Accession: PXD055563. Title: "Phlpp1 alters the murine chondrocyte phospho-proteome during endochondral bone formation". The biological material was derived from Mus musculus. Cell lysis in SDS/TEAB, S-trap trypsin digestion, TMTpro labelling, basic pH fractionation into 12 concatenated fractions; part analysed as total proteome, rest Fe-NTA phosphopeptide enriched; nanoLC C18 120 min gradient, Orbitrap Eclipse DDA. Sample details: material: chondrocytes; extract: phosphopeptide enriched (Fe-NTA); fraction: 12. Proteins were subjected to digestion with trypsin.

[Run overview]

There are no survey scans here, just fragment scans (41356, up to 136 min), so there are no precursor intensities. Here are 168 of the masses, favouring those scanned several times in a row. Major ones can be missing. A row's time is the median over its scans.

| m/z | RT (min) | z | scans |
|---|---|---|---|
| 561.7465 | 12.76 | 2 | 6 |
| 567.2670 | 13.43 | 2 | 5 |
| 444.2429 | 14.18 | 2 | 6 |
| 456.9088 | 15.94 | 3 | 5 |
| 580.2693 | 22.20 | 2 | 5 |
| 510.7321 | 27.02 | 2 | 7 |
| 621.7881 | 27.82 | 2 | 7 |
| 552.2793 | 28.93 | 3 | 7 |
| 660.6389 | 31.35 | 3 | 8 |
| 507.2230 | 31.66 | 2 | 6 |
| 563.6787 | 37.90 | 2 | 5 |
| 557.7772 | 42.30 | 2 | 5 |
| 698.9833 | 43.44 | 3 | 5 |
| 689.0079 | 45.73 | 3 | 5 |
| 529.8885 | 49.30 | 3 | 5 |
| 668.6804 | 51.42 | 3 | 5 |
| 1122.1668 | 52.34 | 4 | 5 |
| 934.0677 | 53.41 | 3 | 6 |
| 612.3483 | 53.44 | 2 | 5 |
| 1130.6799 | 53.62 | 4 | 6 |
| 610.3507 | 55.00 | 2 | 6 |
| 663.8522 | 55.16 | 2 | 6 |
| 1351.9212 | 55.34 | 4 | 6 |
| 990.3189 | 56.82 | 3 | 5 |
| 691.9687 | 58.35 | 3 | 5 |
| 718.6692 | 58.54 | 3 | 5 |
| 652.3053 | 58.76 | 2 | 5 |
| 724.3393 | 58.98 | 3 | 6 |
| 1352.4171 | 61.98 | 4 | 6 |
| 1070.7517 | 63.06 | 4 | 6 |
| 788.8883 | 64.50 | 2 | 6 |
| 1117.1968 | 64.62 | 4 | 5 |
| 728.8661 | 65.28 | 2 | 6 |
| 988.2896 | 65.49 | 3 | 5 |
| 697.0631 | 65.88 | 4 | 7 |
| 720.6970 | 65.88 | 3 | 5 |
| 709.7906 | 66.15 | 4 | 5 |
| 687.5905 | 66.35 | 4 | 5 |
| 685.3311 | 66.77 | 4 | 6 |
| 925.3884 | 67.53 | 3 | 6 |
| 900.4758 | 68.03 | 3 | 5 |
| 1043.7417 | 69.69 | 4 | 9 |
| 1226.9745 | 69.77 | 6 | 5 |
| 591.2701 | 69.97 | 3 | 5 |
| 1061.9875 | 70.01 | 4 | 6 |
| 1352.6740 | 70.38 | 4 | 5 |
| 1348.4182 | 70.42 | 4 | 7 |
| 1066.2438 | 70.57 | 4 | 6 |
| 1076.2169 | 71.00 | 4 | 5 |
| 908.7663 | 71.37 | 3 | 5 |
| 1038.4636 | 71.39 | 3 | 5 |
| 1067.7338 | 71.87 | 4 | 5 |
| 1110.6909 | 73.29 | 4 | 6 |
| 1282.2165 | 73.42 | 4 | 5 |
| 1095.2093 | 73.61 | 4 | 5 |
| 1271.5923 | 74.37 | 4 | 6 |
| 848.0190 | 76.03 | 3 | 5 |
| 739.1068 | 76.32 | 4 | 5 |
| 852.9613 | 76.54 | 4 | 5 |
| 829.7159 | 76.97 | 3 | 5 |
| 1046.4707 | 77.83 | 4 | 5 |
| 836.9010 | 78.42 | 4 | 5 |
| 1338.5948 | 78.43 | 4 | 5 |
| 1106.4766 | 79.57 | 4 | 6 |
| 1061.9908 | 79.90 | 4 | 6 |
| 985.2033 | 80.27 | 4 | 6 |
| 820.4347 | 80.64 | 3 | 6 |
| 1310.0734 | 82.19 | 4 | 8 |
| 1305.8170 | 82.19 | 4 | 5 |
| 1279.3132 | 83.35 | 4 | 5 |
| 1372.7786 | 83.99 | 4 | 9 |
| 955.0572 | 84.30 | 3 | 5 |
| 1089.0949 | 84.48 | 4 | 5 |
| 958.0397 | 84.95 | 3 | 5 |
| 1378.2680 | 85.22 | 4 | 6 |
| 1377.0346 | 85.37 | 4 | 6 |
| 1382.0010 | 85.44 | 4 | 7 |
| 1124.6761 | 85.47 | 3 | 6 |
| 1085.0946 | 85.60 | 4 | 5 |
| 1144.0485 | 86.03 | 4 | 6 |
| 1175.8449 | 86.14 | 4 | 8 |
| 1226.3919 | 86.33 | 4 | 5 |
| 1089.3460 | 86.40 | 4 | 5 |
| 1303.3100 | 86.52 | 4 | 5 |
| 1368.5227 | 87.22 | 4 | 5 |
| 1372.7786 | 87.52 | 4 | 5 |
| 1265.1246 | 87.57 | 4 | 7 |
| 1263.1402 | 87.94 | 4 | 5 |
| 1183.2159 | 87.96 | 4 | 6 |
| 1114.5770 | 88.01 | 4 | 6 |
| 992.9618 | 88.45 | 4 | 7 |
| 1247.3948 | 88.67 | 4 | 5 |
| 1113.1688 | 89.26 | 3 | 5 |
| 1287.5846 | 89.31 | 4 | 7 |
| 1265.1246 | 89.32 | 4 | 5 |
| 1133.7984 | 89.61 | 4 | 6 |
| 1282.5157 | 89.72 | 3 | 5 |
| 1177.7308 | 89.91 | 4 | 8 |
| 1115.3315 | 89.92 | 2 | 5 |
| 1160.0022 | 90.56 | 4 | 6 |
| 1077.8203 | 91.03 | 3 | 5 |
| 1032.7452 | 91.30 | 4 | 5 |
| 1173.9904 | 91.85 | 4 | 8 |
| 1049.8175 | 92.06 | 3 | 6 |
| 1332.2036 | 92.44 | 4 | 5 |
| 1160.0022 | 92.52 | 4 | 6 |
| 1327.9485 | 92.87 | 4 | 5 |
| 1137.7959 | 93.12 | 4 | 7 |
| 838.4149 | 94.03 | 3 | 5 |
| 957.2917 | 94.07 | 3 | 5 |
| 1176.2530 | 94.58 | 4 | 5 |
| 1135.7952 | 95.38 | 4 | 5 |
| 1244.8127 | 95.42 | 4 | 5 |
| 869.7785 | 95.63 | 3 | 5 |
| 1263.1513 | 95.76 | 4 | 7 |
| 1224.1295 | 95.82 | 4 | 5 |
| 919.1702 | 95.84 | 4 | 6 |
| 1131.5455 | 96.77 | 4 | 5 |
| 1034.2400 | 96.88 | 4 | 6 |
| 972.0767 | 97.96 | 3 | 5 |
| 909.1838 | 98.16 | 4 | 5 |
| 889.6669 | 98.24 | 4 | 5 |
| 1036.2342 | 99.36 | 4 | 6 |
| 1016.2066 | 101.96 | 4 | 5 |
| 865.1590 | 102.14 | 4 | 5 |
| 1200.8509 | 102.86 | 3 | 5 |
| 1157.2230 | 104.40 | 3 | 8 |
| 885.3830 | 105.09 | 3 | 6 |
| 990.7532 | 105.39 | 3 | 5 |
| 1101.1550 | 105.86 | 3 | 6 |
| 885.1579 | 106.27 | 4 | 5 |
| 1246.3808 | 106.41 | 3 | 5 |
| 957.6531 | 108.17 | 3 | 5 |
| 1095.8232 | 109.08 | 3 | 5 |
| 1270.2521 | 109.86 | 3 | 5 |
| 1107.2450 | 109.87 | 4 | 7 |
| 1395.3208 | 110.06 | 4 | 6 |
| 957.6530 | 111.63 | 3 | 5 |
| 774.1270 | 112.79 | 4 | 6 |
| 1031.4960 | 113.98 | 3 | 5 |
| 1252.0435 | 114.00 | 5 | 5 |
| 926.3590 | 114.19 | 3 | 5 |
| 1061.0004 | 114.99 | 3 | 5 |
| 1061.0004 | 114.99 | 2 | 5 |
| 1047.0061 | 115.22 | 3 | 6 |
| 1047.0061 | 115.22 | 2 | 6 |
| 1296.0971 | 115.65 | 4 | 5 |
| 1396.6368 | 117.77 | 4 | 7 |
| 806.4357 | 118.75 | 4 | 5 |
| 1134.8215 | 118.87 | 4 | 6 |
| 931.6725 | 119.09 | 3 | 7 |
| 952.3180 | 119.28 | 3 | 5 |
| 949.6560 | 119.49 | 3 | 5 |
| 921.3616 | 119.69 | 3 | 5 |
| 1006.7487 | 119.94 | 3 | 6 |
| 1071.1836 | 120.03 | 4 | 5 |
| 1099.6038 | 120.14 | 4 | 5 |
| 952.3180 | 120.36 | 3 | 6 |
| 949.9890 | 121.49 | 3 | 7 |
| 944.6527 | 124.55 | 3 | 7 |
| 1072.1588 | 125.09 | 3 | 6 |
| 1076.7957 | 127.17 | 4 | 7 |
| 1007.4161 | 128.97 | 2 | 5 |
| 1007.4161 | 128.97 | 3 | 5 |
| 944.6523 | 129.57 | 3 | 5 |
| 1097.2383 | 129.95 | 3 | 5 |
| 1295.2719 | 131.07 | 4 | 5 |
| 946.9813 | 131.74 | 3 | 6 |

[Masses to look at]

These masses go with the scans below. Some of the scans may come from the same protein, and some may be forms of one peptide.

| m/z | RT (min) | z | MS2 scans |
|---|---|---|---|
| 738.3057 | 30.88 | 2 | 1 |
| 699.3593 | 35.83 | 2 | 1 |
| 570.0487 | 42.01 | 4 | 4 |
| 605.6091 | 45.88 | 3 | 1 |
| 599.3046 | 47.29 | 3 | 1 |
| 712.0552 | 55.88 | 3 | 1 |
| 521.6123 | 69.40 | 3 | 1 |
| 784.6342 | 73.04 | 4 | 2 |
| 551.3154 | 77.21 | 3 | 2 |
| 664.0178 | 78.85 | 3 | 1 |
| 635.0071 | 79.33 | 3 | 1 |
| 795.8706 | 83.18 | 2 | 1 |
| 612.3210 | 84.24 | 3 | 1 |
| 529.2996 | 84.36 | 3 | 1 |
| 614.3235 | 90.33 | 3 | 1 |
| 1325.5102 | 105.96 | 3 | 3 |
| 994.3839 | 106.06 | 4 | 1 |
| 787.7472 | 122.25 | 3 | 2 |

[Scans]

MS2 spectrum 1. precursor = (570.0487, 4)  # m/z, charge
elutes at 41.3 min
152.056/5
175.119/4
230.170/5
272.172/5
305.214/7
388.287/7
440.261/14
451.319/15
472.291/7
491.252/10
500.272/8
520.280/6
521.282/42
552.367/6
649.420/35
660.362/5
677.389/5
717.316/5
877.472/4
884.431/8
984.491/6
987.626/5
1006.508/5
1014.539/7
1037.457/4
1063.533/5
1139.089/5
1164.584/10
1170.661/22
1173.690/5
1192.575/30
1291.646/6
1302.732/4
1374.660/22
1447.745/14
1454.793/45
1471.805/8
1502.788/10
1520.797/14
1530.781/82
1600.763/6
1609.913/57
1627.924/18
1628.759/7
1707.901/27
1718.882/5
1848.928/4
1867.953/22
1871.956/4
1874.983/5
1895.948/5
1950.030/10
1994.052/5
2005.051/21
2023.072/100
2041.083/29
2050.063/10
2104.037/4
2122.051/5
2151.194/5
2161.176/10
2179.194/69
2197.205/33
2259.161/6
Rank 1: (+304.21)-RSEAEEGEVRT(+79.97)PTK(+304.21)
Probability: 99%
Source protein: Band 4.1-like protein 1 (Epb41l1, Q9Z2H5)
Peaks accounted for: 451.319 (y(1) +K(+304.21)), 552.367 (y(2) +T), 649.420 (y(3) +P), 677.389 (b(3) +(+304.21)-RSE), 877.472 (b(5) +AE), 1006.508 (b(6) +E), 1063.533 (b(7) +G), 1192.575 (b(8) +E), 1291.646 (b(9) +V), 1447.745 (b(10) +R), 1628.759 (b(11) +T(+79.97)), 987.626 (y(6)-H3PO4), 1173.690 (y(8)-H3PO4), 1302.732 (y(9)-H3PO4), 1718.882 (y(13)-H3PO4), 660.362 (b(3)-NH3), 1530.781 (b(11)-H3PO4), 1164.584 (a(8)), 1600.763 (a(11)), 1139.089 (parent++), 305.214 (whole tag)

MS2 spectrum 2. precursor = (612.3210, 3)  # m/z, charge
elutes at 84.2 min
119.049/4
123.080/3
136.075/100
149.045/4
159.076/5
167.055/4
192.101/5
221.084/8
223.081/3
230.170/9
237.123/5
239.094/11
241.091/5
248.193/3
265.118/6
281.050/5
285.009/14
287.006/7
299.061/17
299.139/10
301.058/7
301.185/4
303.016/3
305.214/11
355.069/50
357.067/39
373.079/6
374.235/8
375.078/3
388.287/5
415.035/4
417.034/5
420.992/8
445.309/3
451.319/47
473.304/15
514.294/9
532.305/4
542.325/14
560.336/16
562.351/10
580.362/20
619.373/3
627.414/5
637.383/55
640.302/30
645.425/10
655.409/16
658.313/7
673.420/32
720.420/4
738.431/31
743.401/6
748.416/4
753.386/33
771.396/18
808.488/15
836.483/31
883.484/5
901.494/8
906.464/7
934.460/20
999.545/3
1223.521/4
Rank 1: (+304.21)-S(+79.97)VSLYYTGEK(+304.21)
Probability: 99%
Source protein: Nucleolin (Ncl, P09405)
Peaks accounted for: 451.319 (y(1) +K(+304.21)), 580.362 (y(2) +E), 637.383 (y(3) +G), 738.431 (y(4) +T), 901.494 (y(5) +Y), 658.313 (b(3) +(+304.21)-S(+79.97)VS), 771.396 (b(4) +L), 934.460 (b(5) +Y), 562.351 (y(2)-H2O), 619.373 (y(3)-H2O), 720.420 (y(4)-H2O), 883.484 (y(5)-H2O), 473.304 (b(2)-H3PO4), 560.336 (b(3)-H3PO4), 640.302 (b(3)-H2O), 673.420 (b(4)-H3PO4), 753.386 (b(4)-H2O), 836.483 (b(5)-H3PO4), 999.545 (b(6)-H3PO4), 743.401 (a(4)), 906.464 (a(5)), 159.076 (internal-TG), 237.123 (internal-YT-CO), 265.118 (internal-YT), 136.075 (imm Y), 305.214 (whole tag)

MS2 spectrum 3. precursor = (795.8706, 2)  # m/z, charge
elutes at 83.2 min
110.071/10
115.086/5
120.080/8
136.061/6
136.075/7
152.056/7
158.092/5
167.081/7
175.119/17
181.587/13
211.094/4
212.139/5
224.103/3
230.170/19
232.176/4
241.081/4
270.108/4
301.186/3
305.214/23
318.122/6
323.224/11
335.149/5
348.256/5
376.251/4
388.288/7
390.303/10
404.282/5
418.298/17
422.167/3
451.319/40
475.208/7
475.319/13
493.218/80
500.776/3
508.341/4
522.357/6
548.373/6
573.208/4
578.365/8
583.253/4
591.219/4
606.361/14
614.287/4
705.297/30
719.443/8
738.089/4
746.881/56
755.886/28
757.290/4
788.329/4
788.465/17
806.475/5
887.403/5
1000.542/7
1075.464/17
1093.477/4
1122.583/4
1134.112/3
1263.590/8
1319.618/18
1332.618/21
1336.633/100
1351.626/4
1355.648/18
Rank 1: (+304.21)-LGMLS(+79.97)PDGTC(+57.02)R
Probability: 99%
Source protein: Fatty acid synthase (Fasn, P19096)
Peaks accounted for: 175.119 (y(1) +R), 335.149 (y(2) +C(+57.02)), 493.218 (y(4) +GT), 705.297 (y(6) +PD), 418.298 (b(1) +(+304.21)-L), 475.319 (b(2) +G), 606.361 (b(3) +M), 719.443 (b(4) +L), 158.092 (y(1)-NH3), 318.122 (y(2)-NH3), 475.208 (y(4)-H2O), 591.219 (y(5)-NH3), 887.403 (y(8)-H3PO4), 1075.464 (y(10)-H3PO4), 788.465 (b(5)-H3PO4), 1000.542 (b(7)-H3PO4), 390.303 (a(1)), 578.365 (a(3)), 746.881 (parent-H3PO4++), 270.108 (internal-PDG), 305.214 (whole tag)

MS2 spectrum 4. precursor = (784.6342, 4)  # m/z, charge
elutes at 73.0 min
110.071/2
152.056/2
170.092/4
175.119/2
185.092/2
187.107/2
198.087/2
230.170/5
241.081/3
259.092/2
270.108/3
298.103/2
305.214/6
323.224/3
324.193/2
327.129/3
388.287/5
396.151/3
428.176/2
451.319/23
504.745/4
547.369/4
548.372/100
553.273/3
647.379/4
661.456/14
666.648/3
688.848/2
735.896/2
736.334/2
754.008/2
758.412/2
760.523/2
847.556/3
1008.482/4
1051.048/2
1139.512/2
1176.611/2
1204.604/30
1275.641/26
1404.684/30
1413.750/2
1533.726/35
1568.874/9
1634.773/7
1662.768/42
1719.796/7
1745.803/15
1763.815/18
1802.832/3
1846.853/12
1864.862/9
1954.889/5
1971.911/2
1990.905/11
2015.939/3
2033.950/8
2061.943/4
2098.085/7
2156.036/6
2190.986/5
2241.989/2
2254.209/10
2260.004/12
Rank 1: (+304.21)-RADNC(+57.02)SPVAEEETTGS(+79.97)AESVLPK(+304.21)
Probability: 90%
Alternative assignments: (+304.21)-RADNC(+57.02)SPVAEEETT(+79.97)GSAESVLPK(+304.21) (prob. 5%)
The fragments leave the site open.
Source protein: Protein TANC1 (Tanc1, Q0VGY8)
Fragments explained for the first candidate: 451.319 (y(1) +K(+304.21)), 548.372 (y(2) +P), 661.456 (y(3) +L), 760.523 (y(4) +V), 847.556 (y(5) +S), 647.379 (b(3) +(+304.21)-RAD), 324.193 (b(3)++), 1008.482 (b(6) +NC(+57.02)S), 504.745 (b(6)++), 553.273 (b(7)++ +P), 1204.604 (b(8) +V), 1275.641 (b(9) +A), 1404.684 (b(10) +E), 1533.726 (b(11) +E), 1662.768 (b(12) +E), 1763.815 (b(13) +T), 1864.862 (b(14) +T), 1745.803 (b(13)-H2O), 1846.853 (b(14)-H2O), 1990.905 (b(16)-H3PO4), 2061.943 (b(17)-H3PO4), 2190.986 (b(18)-H3PO4), 1139.512 (b(19)-H3PO4++), 1176.611 (a(8)), 1634.773 (a(12)), 185.092 (internal-SP), 187.107 (internal-SV), 241.081 (internal-EE-H2O), 259.092 (internal-EE), 305.214 (whole tag)

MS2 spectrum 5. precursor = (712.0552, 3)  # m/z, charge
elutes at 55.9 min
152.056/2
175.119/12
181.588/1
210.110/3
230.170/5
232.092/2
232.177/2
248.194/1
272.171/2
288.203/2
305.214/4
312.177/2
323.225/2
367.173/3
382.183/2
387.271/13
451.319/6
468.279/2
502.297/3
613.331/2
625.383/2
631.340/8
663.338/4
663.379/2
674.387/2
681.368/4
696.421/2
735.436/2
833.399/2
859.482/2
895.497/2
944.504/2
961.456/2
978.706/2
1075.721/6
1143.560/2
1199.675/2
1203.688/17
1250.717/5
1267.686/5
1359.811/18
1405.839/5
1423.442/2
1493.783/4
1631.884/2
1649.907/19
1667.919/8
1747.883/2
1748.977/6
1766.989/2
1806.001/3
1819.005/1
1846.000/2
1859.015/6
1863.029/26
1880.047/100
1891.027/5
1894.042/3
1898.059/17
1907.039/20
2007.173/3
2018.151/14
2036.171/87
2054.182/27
Rank 1: (+304.21)-K(+304.21)RLS(+79.97)QSDEDVIR
Probability: 99%
Source protein: WD repeat-containing protein 26 (Wdr26, Q8C6G8)
Peaks accounted for: 175.119 (y(1) +R), 288.203 (y(2) +I), 387.271 (y(3) +V), 502.297 (y(4) +D), 631.340 (y(5) +E), 833.399 (y(7) +SD), 961.456 (y(8) +Q), 1747.883 (b(9)), 613.331 (y(5)-H2O), 1143.560 (y(10)-H3PO4), 1075.721 (b(4)-H3PO4), 1405.839 (b(7)-H3PO4), 1649.907 (b(9)-H3PO4), 1748.977 (b(10)-H3PO4), 978.706 (a(3)), 305.214 (whole tag)

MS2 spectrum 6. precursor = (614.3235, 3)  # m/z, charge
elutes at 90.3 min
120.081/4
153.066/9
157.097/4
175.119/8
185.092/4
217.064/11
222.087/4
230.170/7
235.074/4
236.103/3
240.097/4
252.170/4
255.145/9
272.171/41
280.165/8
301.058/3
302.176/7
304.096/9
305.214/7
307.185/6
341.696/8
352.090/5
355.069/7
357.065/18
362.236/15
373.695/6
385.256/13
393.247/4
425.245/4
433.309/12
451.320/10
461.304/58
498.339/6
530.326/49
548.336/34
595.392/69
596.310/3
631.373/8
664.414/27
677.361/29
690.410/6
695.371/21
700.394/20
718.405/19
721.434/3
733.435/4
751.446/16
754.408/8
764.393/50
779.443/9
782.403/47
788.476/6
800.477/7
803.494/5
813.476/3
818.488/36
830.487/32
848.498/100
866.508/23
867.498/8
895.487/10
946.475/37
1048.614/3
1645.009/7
Rank 1: (+304.21)-GVSM(+15.99)SLPSS(+79.97)PLLPR
Probability: 95%
Source protein: Protein TANC1 (Tanc1, Q0VGY8)
Peaks accounted for: 175.119 (y(1) +R), 272.171 (y(2) +P), 385.256 (y(3) +L), 498.339 (y(4) +L), 595.392 (y(5) +P), 946.475 (y(8) +PSS(+79.97)), 362.236 (b(1) +(+304.21)-G), 461.304 (b(2) +V), 548.336 (b(3) +S), 695.371 (b(4) +M(+15.99)), 782.403 (b(5) +S), 895.487 (b(6) +L), 255.145 (y(2)-NH3), 664.414 (y(6)-H3PO4), 751.446 (y(7)-H3PO4), 848.498 (y(8)-H3PO4), 1048.614 (y(10)-H3PO4), 530.326 (b(3)-H2O), 631.373 (b(4)-CH4SO), 677.361 (b(4)-H2O), 718.405 (b(5)-CH4SO), 764.393 (b(5)-H2O), 433.309 (a(2)), 754.408 (a(5)), 867.498 (a(6)), 157.097 (internal-PS-CO), 185.092 (internal-PS), 217.064 (internal-SM(+15.99)-H2O), 235.074 (internal-SM(+15.99)), 352.090 (internal-PSS(+79.97)), 305.214 (whole tag)

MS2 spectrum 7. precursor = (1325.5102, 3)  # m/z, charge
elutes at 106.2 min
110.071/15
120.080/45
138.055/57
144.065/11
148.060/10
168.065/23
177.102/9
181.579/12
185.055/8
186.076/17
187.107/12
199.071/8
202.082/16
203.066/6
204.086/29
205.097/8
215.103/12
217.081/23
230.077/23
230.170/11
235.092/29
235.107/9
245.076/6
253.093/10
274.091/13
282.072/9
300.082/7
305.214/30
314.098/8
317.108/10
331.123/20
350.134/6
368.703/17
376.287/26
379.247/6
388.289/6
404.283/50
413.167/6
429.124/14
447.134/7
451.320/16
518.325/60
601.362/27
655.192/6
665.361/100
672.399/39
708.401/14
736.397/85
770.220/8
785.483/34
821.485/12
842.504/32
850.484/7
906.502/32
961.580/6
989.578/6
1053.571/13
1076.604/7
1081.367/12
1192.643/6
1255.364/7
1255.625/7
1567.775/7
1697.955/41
Rank 1: (+304.21)-VNM(+15.99)ALGFSDFDLS(+79.97)EGDDDDHDGDDAENDVDNSE
Probability: 70%
Alternative assignments: (+304.21)-VNM(+15.99)ALGFS(+79.97)DFDLSEGDDDDHDGDDAENDVDNSE (prob. 15%); anything else (prob. 15%)
The fragments leave the site open.
Source protein: Isoform ZAKbeta of Mitogen-activated protein kinase kinase kinase 20 (Map3k20, Q9ESL4-2)
Fragments explained for the first candidate: 148.060 (y(1) +E), 235.092 (y(2) +S), 404.283 (b(1) +(+304.21)-V), 518.325 (b(2) +N), 665.361 (b(3) +M(+15.99)), 736.397 (b(4) +A), 906.502 (b(6) +LG), 1053.571 (b(7) +F), 1255.625 (b(9) +SD), 217.081 (y(2)-H2O), 331.123 (y(3)-H2O), 447.134 (y(4)-NH3), 601.362 (b(3)-CH4SO), 672.399 (b(4)-CH4SO), 785.483 (b(5)-CH4SO), 842.504 (b(6)-CH4SO), 989.578 (b(7)-CH4SO), 1076.604 (b(8)-CH4SO), 376.287 (a(1)), 708.401 (a(4)), 177.102 (internal-GF-CO), 185.055 (internal-SD-H2O), 187.107 (internal-DV-CO), 202.082 (internal-NS), 203.066 (internal-SD), 205.097 (internal-GF), 215.103 (internal-DV), 230.077 (internal-ND), 235.107 (internal-FS), 253.093 (internal-DH), 317.108 (internal-DNS), 350.134 (internal-FSD), 110.071 (imm H), 120.080 (imm F), 305.214 (whole tag)

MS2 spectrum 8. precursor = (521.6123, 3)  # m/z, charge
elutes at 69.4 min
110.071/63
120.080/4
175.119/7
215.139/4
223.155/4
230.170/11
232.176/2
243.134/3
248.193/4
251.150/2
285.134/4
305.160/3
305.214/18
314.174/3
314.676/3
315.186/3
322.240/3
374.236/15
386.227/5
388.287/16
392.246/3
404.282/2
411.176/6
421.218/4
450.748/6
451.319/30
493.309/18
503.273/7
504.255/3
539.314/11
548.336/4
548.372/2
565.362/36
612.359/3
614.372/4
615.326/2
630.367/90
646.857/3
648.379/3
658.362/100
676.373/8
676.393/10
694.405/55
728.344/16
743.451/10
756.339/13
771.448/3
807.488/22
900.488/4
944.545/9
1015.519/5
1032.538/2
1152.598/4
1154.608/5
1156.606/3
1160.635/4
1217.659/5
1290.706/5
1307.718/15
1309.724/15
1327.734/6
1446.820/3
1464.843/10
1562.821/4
Rank 1: (+304.21)-S(+79.97)FHIENK(+304.21)
Probability: 99%
Source protein: Kinesin-like protein KIF16B (Kif16b, B1AVY7)
Peaks accounted for: 451.319 (y(1) +K(+304.21)), 565.362 (y(2) +N), 694.405 (y(3) +E), 807.488 (y(4) +I), 944.545 (y(5) +H), 756.339 (b(3) +(+304.21)-S(+79.97)FH), 548.336 (y(2)-NH3), 676.393 (y(3)-H2O), 658.362 (b(3)-H3PO4), 771.448 (b(4)-H3PO4), 386.227 (b(4)-H3PO4++), 900.488 (b(5)-H3PO4), 450.748 (b(5)-H3PO4++), 728.344 (a(3)), 1562.821 (parent), 215.139 (internal-IE-CO), 223.155 (internal-HI-CO), 243.134 (internal-IE), 251.150 (internal-HI), 285.134 (internal-FH), 110.071 (imm H), 120.080 (imm F), 305.214 (whole tag)

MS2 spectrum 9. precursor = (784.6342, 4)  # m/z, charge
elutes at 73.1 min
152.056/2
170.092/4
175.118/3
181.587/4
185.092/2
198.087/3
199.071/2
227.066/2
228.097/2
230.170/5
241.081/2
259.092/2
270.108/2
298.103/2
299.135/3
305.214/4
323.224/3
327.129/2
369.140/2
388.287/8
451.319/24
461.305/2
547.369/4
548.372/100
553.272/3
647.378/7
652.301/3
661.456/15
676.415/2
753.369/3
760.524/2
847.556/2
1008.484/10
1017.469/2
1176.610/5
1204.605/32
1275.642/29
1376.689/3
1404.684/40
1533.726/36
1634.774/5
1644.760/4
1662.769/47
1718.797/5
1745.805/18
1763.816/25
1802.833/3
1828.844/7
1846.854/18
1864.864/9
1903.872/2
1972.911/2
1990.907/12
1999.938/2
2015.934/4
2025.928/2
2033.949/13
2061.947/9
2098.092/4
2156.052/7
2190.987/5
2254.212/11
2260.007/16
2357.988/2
The same precursor as scan 4 and at about the same time. Recurring here: that scan's b(12), b(13), b(14), y(1), y(2), y(3), y(4) and y(5).
Rank 1: (+304.21)-RADNC(+57.02)SPVAEEETTGS(+79.97)AESVLPK(+304.21)
Probability: 80%
Alternative assignments: (+304.21)-RADNC(+57.02)SPVAEEETT(+79.97)GSAESVLPK(+304.21) (prob. 15%)
The fragments leave the site open.
Source protein: Protein TANC1 (Tanc1, Q0VGY8)
Fragments explained for the first candidate: 451.319 (y(1) +K(+304.21)), 548.372 (y(2) +P), 661.456 (y(3) +L), 760.524 (y(4) +V), 847.556 (y(5) +S), 647.378 (b(3) +(+304.21)-RAD), 1008.484 (b(6) +NC(+57.02)S), 553.272 (b(7)++ +P), 1204.605 (b(8) +V), 1275.642 (b(9) +A), 1404.684 (b(10) +E), 1533.726 (b(11) +E), 1662.769 (b(12) +E), 1763.816 (b(13) +T), 1864.864 (b(14) +T), 1644.760 (b(12)-H2O), 1745.805 (b(13)-H2O), 1846.854 (b(14)-H2O), 1903.872 (b(15)-H2O), 1990.907 (b(16)-H3PO4), 2061.947 (b(17)-H3PO4), 2190.987 (b(18)-H3PO4), 2357.988 (b(19)-H2O), 1176.610 (a(8)), 1376.689 (a(10)), 1634.774 (a(12)), 185.092 (internal-SP), 241.081 (internal-EE-H2O), 259.092 (internal-EE), 305.214 (whole tag)

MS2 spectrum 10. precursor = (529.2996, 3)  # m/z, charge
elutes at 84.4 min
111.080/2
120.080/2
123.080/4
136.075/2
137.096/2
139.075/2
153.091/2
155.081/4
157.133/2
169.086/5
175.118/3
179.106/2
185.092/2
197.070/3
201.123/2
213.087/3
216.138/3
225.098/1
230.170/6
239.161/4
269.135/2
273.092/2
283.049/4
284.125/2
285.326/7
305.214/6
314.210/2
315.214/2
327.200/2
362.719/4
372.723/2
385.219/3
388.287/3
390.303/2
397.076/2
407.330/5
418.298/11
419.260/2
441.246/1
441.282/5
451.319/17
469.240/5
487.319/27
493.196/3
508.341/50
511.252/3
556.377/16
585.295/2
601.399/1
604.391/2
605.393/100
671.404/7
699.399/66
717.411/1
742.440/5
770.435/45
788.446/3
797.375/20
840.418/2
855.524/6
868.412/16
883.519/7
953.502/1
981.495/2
Rank 1: (+304.21)-LS(+79.97)PDAIPGK(+304.21)
Probability: 99%
Source protein: Fatty acid synthase (Fasn, P19096)
Peaks accounted for: 451.319 (y(1) +K(+304.21)), 508.341 (y(2) +G), 605.393 (y(3) +P), 418.298 (b(1) +(+304.21)-L), 585.295 (b(2) +S(+79.97)), 797.375 (b(4) +PD), 868.412 (b(5) +A), 981.495 (b(6) +I), 487.319 (b(2)-H3PO4), 699.399 (b(4)-H3PO4), 770.435 (b(5)-H3PO4), 883.519 (b(6)-H3PO4), 390.303 (a(1)), 840.418 (a(5)), 953.502 (a(6)), 155.081 (internal-PG), 185.092 (internal-PD-CO), 213.087 (internal-PD), 284.125 (internal-PDA), 305.214 (whole tag)

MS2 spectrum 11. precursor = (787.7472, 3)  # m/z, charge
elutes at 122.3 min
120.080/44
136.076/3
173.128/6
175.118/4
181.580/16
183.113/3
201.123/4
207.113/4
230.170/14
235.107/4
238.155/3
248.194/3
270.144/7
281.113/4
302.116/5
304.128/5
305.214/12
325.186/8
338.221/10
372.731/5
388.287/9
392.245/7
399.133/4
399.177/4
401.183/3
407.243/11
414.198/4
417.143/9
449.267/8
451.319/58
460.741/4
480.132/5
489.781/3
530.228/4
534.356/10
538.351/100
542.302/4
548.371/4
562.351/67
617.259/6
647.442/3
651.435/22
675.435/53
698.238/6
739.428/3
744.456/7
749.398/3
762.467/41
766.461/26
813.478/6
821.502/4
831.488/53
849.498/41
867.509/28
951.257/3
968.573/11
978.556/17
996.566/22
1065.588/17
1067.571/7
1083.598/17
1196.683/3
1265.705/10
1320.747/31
Rank 1: (+304.21)-SGLLSSFSLS(+79.97)MTDLSK(+304.21)
Probability: 99%
Source protein: Kinesin-like protein KIF16B (Kif16b, B1AVY7)
Peaks accounted for: 451.319 (y(1) +K(+304.21)), 538.351 (y(2) +S), 651.435 (y(3) +L), 766.461 (y(4) +D), 867.509 (y(5) +T), 392.245 (b(1) +(+304.21)-S), 449.267 (b(2) +G), 562.351 (b(3) +L), 675.435 (b(4) +L), 762.467 (b(5) +S), 849.498 (b(6) +S), 996.566 (b(7) +F), 1083.598 (b(8) +S), 1196.683 (b(9) +L), 1067.571 (y(7)-H3PO4), 744.456 (b(5)-H2O), 831.488 (b(6)-H2O), 978.556 (b(7)-H2O), 1065.588 (b(8)-H2O), 1265.705 (b(10)-H3PO4), 534.356 (a(3)), 647.442 (a(4)), 821.502 (a(6)), 968.573 (a(7)), 173.128 (internal-LS-CO), 183.113 (internal-LS-H2O), 201.123 (internal-LS), 207.113 (internal-SF-CO), 235.107 (internal-SF), 120.080 (imm F), 305.214 (whole tag)

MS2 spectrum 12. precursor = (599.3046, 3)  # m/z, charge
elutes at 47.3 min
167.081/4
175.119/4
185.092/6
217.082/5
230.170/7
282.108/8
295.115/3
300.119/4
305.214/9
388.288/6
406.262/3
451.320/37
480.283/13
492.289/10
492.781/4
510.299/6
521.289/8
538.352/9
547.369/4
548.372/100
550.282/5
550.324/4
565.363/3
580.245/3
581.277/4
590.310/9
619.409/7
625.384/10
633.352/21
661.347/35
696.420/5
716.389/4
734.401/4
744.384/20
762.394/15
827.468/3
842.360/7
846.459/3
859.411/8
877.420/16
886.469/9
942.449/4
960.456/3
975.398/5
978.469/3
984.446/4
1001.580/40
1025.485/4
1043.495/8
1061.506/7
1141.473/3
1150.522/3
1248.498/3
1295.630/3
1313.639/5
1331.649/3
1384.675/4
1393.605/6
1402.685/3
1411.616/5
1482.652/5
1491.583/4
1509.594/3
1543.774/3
Rank 1: (+304.21)-TDS(+79.97)ATDTTAPK(+304.21)
Probability: 95%
Source protein: Fatty acid synthase (Fasn, P19096)
Peaks accounted for: 451.320 (y(1) +K(+304.21)), 548.372 (y(2) +P), 619.409 (y(3) +A), 406.262 (b(1) +(+304.21)-T), 521.289 (b(2) +D), 975.398 (b(6)), 590.310 (b(3)-H3PO4), 661.347 (b(4)-H3PO4), 762.394 (b(5)-H3PO4), 842.360 (b(5)-H2O), 877.420 (b(6)-H3PO4), 978.469 (b(7)-H3PO4), 217.082 (internal-TD), 305.214 (whole tag)

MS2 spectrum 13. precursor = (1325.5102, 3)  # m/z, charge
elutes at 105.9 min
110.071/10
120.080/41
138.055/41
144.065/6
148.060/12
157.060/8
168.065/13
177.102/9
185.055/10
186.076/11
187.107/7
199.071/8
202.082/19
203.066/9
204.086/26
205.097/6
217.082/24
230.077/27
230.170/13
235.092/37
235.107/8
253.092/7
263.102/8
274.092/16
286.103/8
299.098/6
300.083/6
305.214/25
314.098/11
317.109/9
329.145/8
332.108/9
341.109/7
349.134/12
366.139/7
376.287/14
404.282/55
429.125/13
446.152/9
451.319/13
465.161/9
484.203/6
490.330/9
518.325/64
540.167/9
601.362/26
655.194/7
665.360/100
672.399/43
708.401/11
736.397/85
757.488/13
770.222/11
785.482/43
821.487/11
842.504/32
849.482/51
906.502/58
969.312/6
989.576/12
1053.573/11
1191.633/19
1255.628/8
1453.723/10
Rank 1: (+304.21)-VNM(+15.99)ALGFSDFDLS(+79.97)EGDDDDHDGDDAENDVDNSE
Probability: 65%
Alternative assignments: (+304.21)-VNM(+15.99)ALGFS(+79.97)DFDLSEGDDDDHDGDDAENDVDNSE (prob. 25%)
The fragments leave the site open.
Source protein: Isoform ZAKbeta of Mitogen-activated protein kinase kinase kinase 20 (Map3k20, Q9ESL4-2)
Fragments explained for the first candidate: 148.060 (y(1) +E), 235.092 (y(2) +S), 349.134 (y(3) +N), 404.282 (b(1) +(+304.21)-V), 518.325 (b(2) +N), 665.360 (b(3) +M(+15.99)), 736.397 (b(4) +A), 849.482 (b(5) +L), 906.502 (b(6) +G), 1053.573 (b(7) +F), 1255.628 (b(9) +SD), 217.082 (y(2)-H2O), 332.108 (y(3)-NH3), 446.152 (y(4)-H2O), 601.362 (b(3)-CH4SO), 672.399 (b(4)-CH4SO), 785.482 (b(5)-CH4SO), 842.504 (b(6)-CH4SO), 989.576 (b(7)-CH4SO), 1191.633 (b(9)-CH4SO), 1453.723 (b(11)-CH4SO), 376.287 (a(1)), 490.330 (a(2)), 708.401 (a(4)), 821.487 (a(5)), 177.102 (internal-GF-CO), 185.055 (internal-SD-H2O), 202.082 (internal-NS), 203.066 (internal-SD), 205.097 (internal-GF), 230.077 (internal-ND), 235.107 (internal-FS), 253.092 (internal-DH), 263.102 (internal-DF), 299.098 (internal-DNS-H2O), 317.109 (internal-DNS), 329.145 (internal-NDV), 465.161 (internal-SDFD), 110.071 (imm H), 120.080 (imm F), 305.214 (whole tag)

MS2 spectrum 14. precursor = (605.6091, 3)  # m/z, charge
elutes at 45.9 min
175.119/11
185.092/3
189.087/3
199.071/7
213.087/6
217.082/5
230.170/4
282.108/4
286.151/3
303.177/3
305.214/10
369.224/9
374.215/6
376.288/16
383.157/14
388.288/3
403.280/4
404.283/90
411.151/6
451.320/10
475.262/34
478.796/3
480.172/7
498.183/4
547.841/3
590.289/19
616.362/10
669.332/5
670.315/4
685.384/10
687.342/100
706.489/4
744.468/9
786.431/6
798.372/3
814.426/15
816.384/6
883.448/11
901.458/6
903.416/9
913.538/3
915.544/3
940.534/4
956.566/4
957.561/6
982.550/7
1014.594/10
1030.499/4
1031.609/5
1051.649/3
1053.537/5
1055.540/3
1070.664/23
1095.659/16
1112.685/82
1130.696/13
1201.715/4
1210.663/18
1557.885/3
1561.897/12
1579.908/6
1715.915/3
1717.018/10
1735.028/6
Rank 1: (+304.21)-VPDS(+79.97)ESEPDTAQR
Probability: 95%
Source protein: Ribosomal RNA processing protein 1 homolog B (Rrp1b, Q91YK2)
Peaks accounted for: 175.119 (y(1) +R), 303.177 (y(2) +Q), 374.215 (y(3) +A), 475.262 (y(4) +T), 590.289 (y(5) +D), 687.342 (y(6) +P), 816.384 (y(7) +E), 903.416 (y(8) +S), 404.283 (b(1) +(+304.21)-V), 616.362 (b(3) +PD), 286.151 (y(2)-NH3), 669.332 (y(6)-H2O), 670.315 (y(6)-NH3), 798.372 (y(7)-H2O), 685.384 (b(4)-H3PO4), 814.426 (b(5)-H3PO4), 901.458 (b(6)-H3PO4), 1030.499 (b(7)-H3PO4), 376.288 (a(1)), 185.092 (internal-PD-CO), 189.087 (internal-ES-CO), 199.071 (internal-ES-H2O), 213.087 (internal-PD), 217.082 (internal-ES), 305.214 (whole tag)

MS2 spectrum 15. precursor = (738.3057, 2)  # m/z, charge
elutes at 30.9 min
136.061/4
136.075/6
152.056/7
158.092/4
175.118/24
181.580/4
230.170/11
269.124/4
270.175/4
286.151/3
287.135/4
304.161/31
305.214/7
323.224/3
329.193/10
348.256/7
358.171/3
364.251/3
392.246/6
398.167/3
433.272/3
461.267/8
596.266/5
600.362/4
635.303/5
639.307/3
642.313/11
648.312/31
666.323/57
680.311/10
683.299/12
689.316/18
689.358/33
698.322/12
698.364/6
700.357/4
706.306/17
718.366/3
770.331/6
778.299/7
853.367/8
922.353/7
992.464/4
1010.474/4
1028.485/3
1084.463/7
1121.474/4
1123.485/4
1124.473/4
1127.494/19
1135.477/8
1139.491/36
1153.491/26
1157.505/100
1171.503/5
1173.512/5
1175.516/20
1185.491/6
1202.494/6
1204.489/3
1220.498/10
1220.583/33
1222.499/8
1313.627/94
Rank 1: (+304.21)-SS(+79.97)M(+15.99)SSYEER
Probability: 95%
Source protein: Fasciculation and elongation protein zeta-2 (Fez2, Q6TYB5)
Peaks accounted for: 175.118 (y(1) +R), 304.161 (y(2) +E), 596.266 (y(4) +YE), 683.299 (y(5) +S), 770.331 (y(6) +S), 392.246 (b(1) +(+304.21)-S), 158.092 (y(1)-NH3), 286.151 (y(2)-H2O), 287.135 (y(2)-NH3), 853.367 (y(7)-CH4SO), 461.267 (b(2)-H3PO4), 364.251 (a(1)), 689.316 (parent-H3PO4++), 706.306 (parent-CH4SO++), 136.075 (imm Y), 305.214 (whole tag)

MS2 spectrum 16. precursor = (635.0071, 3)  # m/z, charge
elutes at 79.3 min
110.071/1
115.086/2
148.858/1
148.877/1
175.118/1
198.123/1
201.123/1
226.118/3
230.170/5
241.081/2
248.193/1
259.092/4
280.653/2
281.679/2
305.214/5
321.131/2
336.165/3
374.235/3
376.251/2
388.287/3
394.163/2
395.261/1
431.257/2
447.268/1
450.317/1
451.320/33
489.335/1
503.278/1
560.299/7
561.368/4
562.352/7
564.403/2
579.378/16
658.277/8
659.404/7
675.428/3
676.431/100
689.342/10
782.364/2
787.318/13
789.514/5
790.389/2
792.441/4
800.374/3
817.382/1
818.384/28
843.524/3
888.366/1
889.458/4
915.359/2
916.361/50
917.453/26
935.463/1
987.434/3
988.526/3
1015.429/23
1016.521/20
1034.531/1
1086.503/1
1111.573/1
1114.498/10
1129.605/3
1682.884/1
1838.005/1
Rank 1: (+304.21)-S(+79.97)GEEEVVIPQK(+304.21)
Probability: 99%
Source protein: Nucleolin (Ncl, P09405)
Peaks accounted for: 451.320 (y(1) +K(+304.21)), 579.378 (y(2) +Q), 676.431 (y(3) +P), 789.514 (y(4) +I), 395.261 (y(4)++), 658.277 (b(3) +(+304.21)-S(+79.97)GE), 787.318 (b(4) +E), 916.361 (b(5) +E), 1015.429 (b(6) +V), 1114.498 (b(7) +V), 561.368 (y(2)-H2O), 562.352 (y(2)-NH3), 281.679 (y(2)-NH3++), 659.404 (y(3)-NH3), 431.257 (b(2)-H3PO4), 560.299 (b(3)-H3PO4), 689.342 (b(4)-H3PO4), 818.384 (b(5)-H3PO4), 917.453 (b(6)-H3PO4), 1016.521 (b(7)-H3PO4), 1129.605 (b(8)-H3PO4), 888.366 (a(5)), 987.434 (a(6)), 1086.503 (a(7)), 198.123 (internal-PQ-CO), 226.118 (internal-PQ), 241.081 (internal-EE-H2O), 259.092 (internal-EE), 305.214 (whole tag)

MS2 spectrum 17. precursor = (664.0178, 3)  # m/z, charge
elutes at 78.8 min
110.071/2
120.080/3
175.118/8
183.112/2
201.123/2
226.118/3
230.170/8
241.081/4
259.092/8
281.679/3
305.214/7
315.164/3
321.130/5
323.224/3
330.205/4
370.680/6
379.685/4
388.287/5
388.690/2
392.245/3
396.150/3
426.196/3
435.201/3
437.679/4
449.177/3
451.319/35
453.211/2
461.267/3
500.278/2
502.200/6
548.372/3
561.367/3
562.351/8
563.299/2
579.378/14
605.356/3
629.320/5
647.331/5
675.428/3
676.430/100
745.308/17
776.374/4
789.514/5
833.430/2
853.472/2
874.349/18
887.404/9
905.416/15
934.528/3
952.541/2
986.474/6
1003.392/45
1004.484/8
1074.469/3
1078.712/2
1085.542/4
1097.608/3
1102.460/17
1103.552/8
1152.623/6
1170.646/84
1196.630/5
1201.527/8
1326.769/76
Compared with scan 16, the neutral mass is about 87.03 Da heavier. Shared peaks include scan 16's y(1), y(2), y(3) and y(4). Moved by the same mass: that scan's b(3) to 745.308 (b(4) here), b(4) to 874.349 (b(5) here), b(5) to 1003.392 (b(6) here), b(6) to 1102.460 (b(7) here), b(7) to 1201.527 (b(8) here).
Rank 1: (+304.21)-SS(+79.97)GEEEVVIPQK(+304.21)
Probability: 98%
Source protein: Nucleolin (Ncl, P09405)
Peaks accounted for: 451.319 (y(1) +K(+304.21)), 579.378 (y(2) +Q), 676.430 (y(3) +P), 789.514 (y(4) +I), 392.245 (b(1) +(+304.21)-S), 745.308 (b(4) +S(+79.97)GE), 874.349 (b(5) +E), 1003.392 (b(6) +E), 1102.460 (b(7) +V), 1201.527 (b(8) +V), 561.367 (y(2)-H2O), 562.351 (y(2)-NH3), 281.679 (y(2)-NH3++), 330.205 (y(3)-NH3++), 461.267 (b(2)-H3PO4), 647.331 (b(4)-H3PO4), 776.374 (b(5)-H3PO4), 905.416 (b(6)-H3PO4), 1004.484 (b(7)-H3PO4), 1103.552 (b(8)-H3PO4), 1074.469 (a(7)), 226.118 (internal-PQ), 241.081 (internal-EE-H2O), 259.092 (internal-EE), 305.214 (whole tag)

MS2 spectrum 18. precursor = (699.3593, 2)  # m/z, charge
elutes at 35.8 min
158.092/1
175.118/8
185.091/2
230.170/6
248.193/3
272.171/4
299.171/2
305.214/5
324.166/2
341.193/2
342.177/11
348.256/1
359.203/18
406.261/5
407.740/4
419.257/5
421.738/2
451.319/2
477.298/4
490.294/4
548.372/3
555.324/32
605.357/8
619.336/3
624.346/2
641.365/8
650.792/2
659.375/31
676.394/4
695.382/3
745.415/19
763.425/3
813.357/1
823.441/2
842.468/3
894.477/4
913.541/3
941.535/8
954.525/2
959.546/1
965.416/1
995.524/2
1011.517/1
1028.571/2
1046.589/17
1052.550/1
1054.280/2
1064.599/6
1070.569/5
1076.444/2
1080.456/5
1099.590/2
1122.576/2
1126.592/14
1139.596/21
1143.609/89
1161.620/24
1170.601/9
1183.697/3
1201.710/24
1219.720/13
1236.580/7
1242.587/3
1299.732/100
Rank 1: (+304.21)-TAQAS(+79.97)PVPSR
Probability: 99%
Source protein: Centriole and centriolar satellite protein OFD1 (Ofd1, Q80Z25)
Peaks accounted for: 175.118 (y(1) +R), 359.203 (y(3) +PS), 555.324 (y(5) +PV), 406.261 (b(1) +(+304.21)-T), 477.298 (b(2) +A), 605.357 (b(3) +Q), 676.394 (b(4) +A), 158.092 (y(1)-NH3), 341.193 (y(3)-H2O), 342.177 (y(3)-NH3), 624.346 (y(6)-H3PO4), 695.382 (y(7)-H3PO4), 823.441 (y(8)-H3PO4), 894.477 (y(9)-H3PO4), 745.415 (b(5)-H3PO4), 842.468 (b(6)-H3PO4), 941.535 (b(7)-H3PO4), 305.214 (whole tag)

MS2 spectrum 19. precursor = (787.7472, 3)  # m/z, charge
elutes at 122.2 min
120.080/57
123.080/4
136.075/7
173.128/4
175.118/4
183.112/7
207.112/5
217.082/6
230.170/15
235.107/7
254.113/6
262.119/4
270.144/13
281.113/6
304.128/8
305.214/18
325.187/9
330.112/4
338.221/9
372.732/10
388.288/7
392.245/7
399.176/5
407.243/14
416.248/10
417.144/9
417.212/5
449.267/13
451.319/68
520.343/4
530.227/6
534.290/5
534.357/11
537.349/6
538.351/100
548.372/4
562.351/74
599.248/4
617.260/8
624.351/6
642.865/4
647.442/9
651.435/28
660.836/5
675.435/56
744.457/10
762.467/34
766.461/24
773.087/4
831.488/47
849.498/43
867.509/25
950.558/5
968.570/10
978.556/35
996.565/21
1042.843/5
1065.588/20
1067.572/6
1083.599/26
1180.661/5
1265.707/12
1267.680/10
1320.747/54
Same precursor as scan 11 and at about the same time. Shared peaks include that scan's b(6), b(7), b(8), y(1), y(2), y(3), y(4) and y(5).
Rank 1: (+304.21)-SGLLSSFSLS(+79.97)MTDLSK(+304.21)
Probability: 98%
Source protein: Kinesin-like protein KIF16B (Kif16b, B1AVY7)
Peaks accounted for: 451.319 (y(1) +K(+304.21)), 538.351 (y(2) +S), 651.435 (y(3) +L), 766.461 (y(4) +D), 867.509 (y(5) +T), 392.245 (b(1) +(+304.21)-S), 449.267 (b(2) +G), 562.351 (b(3) +L), 675.435 (b(4) +L), 762.467 (b(5) +S), 849.498 (b(6) +S), 996.565 (b(7) +F), 1083.599 (b(8) +S), 520.343 (y(2)-H2O), 1067.572 (y(7)-H3PO4), 534.290 (y(7)-H3PO4++), 1180.661 (y(8)-H3PO4), 1267.680 (y(9)-H3PO4), 744.457 (b(5)-H2O), 831.488 (b(6)-H2O), 978.556 (b(7)-H2O), 1065.588 (b(8)-H2O), 1265.707 (b(10)-H3PO4), 534.357 (a(3)), 647.442 (a(4)), 968.570 (a(7)), 207.112 (internal-SF-CO), 217.082 (internal-TD), 235.107 (internal-SF), 120.080 (imm F), 305.214 (whole tag)

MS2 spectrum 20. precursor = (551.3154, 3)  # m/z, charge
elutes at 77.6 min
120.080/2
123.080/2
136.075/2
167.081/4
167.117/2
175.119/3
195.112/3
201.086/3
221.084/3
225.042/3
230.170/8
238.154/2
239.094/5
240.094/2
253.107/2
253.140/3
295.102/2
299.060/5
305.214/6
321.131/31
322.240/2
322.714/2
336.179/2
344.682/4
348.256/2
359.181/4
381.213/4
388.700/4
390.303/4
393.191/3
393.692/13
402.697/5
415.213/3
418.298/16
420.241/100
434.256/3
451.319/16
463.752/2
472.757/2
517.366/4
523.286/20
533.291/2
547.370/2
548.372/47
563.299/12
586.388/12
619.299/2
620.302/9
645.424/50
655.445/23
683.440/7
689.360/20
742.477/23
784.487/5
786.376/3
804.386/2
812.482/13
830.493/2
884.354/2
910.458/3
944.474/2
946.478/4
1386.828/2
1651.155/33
Rank 1: (+304.21)-LVS(+79.97)PEPPPK(+304.21)
Probability: 99%
Source protein: Band 4.1-like protein 1 (Epb41l1, Q9Z2H5)
Peaks accounted for: 451.319 (y(1) +K(+304.21)), 548.372 (y(2) +P), 645.424 (y(3) +P), 742.477 (y(4) +P), 418.298 (b(1) +(+304.21)-L), 517.366 (b(2) +V), 910.458 (b(5) +S(+79.97)PE), 586.388 (b(3)-H3PO4), 683.440 (b(4)-H3PO4), 812.482 (b(5)-H3PO4), 390.303 (a(1)), 305.214 (whole tag)

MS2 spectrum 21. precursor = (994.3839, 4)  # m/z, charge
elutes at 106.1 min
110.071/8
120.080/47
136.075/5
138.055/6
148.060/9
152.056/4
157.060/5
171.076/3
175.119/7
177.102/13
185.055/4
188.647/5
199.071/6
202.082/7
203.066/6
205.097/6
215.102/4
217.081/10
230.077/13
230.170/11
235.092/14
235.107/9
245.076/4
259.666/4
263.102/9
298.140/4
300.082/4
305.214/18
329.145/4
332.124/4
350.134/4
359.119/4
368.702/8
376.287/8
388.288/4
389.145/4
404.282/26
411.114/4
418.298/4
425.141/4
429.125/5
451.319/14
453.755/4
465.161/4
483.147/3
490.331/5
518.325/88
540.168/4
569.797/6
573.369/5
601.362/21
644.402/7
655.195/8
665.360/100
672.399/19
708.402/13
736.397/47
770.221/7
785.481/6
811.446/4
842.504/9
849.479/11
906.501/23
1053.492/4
Rank 1: (+304.21)-VNM(+15.99)ALGFS(+79.97)DFDLSEGDDDDHDGDDAENDVDNSE
Probability: 55%
Alternative assignments: (+304.21)-VNM(+15.99)ALGFSDFDLS(+79.97)EGDDDDHDGDDAENDVDNSE (prob. 30%); anything else (prob. 15%)
The fragments leave the site open.
Source protein: Isoform ZAKbeta of Mitogen-activated protein kinase kinase kinase 20 (Map3k20, Q9ESL4-2)
Fragments explained for the first candidate: 148.060 (y(1) +E), 235.092 (y(2) +S), 404.282 (b(1) +(+304.21)-V), 518.325 (b(2) +N), 665.360 (b(3) +M(+15.99)), 736.397 (b(4) +A), 849.479 (b(5) +L), 906.501 (b(6) +G), 217.081 (y(2)-H2O), 601.362 (b(3)-CH4SO), 672.399 (b(4)-CH4SO), 785.481 (b(5)-CH4SO), 842.504 (b(6)-CH4SO), 376.287 (a(1)), 490.331 (a(2)), 708.402 (a(4)), 177.102 (internal-GF-CO), 202.082 (internal-NS), 205.097 (internal-GF), 215.102 (internal-DV), 230.077 (internal-ND), 235.107 (internal-DF-CO), 263.102 (internal-DF), 329.145 (internal-NDV), 359.119 (internal-END), 425.141 (internal-DHDG), 483.147 (internal-DDDH), 110.071 (imm H), 120.080 (imm F), 305.214 (whole tag)

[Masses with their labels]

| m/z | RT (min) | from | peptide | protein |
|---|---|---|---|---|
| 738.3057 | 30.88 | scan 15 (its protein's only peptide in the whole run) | (+304.21)-SS(+79.97)M(+15.99)SSYEER | Fez2 (rests on one peptide) |
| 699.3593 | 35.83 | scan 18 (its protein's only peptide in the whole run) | (+304.21)-TAQAS(+79.97)PVPSR | Ofd1 (rests on one peptide) |
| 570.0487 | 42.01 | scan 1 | (+304.21)-RSEAEEGEVRT(+79.97)PTK(+304.21) | Epb41l1 |
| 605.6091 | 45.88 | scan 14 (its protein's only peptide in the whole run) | (+304.21)-VPDS(+79.97)ESEPDTAQR | Rrp1b (rests on one peptide) |
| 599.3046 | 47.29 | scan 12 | (+304.21)-TDS(+79.97)ATDTTAPK(+304.21) | Fasn |
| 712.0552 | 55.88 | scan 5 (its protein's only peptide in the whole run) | (+304.21)-K(+304.21)RLS(+79.97)QSDEDVIR | Wdr26 (rests on one peptide) |
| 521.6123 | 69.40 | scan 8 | (+304.21)-S(+79.97)FHIENK(+304.21) | Kif16b |
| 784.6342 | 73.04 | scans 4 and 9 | (+304.21)-RADNC(+57.02)SPVAEEETTGS(+79.97)AESVLPK(+304.21) (site uncertain) | Tanc1 |
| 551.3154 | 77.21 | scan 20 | (+304.21)-LVS(+79.97)PEPPPK(+304.21) | Epb41l1 |
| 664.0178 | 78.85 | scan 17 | (+304.21)-SS(+79.97)GEEEVVIPQK(+304.21) | Ncl |
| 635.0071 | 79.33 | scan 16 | (+304.21)-S(+79.97)GEEEVVIPQK(+304.21) | Ncl |
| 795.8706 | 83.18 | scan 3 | (+304.21)-LGMLS(+79.97)PDGTC(+57.02)R | Fasn |
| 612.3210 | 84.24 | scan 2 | (+304.21)-S(+79.97)VSLYYTGEK(+304.21) | Ncl |
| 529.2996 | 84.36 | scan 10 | (+304.21)-LS(+79.97)PDAIPGK(+304.21) | Fasn |
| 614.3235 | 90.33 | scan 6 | (+304.21)-GVSM(+15.99)SLPSS(+79.97)PLLPR | Tanc1 |
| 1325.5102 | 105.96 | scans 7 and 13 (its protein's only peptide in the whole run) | (+304.21)-VNM(+15.99)ALGFSDFDLS(+79.97)EGDDDDHDGDDAENDVDNSE (site uncertain) | Map3k20 (rests on one peptide) |
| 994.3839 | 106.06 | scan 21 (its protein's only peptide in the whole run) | (+304.21)-VNM(+15.99)ALGFS(+79.97)DFDLSEGDDDDHDGDDAENDVDNSE (site uncertain) | Map3k20 (rests on one peptide) |
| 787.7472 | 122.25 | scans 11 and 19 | (+304.21)-SGLLSSFSLS(+79.97)MTDLSK(+304.21) | Kif16b |

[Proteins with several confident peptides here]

- Scans 1 and 20: 2 peptides of Band 4.1-like protein 1 (Epb41l1, Q9Z2H5). These scans cover residues 376-384 and 465-478 of its 879 residues.
- Scans 2, 16 and 17: 3 peptides of Nucleolin (Ncl, P09405). These scans cover residues 40-51 and 460-469 of its 707 residues.
- Scans 3, 10 and 12: 3 peptides of Fatty acid synthase (Fasn, P19096). These scans cover residues 203-213, 1576-1584 and 2188-2198 of its 2504 residues.
- Scans 4, 6 and 9: 2 peptides of Protein TANC1 (Tanc1, Q0VGY8). These scans cover residues 56-69 and 262-284 of its 1856 residues.
- Scans 8, 11 and 19: 2 peptides of Kinesin-like protein KIF16B (Kif16b, B1AVY7). These scans cover residues 566-581 and 662-668 of its 1312 residues.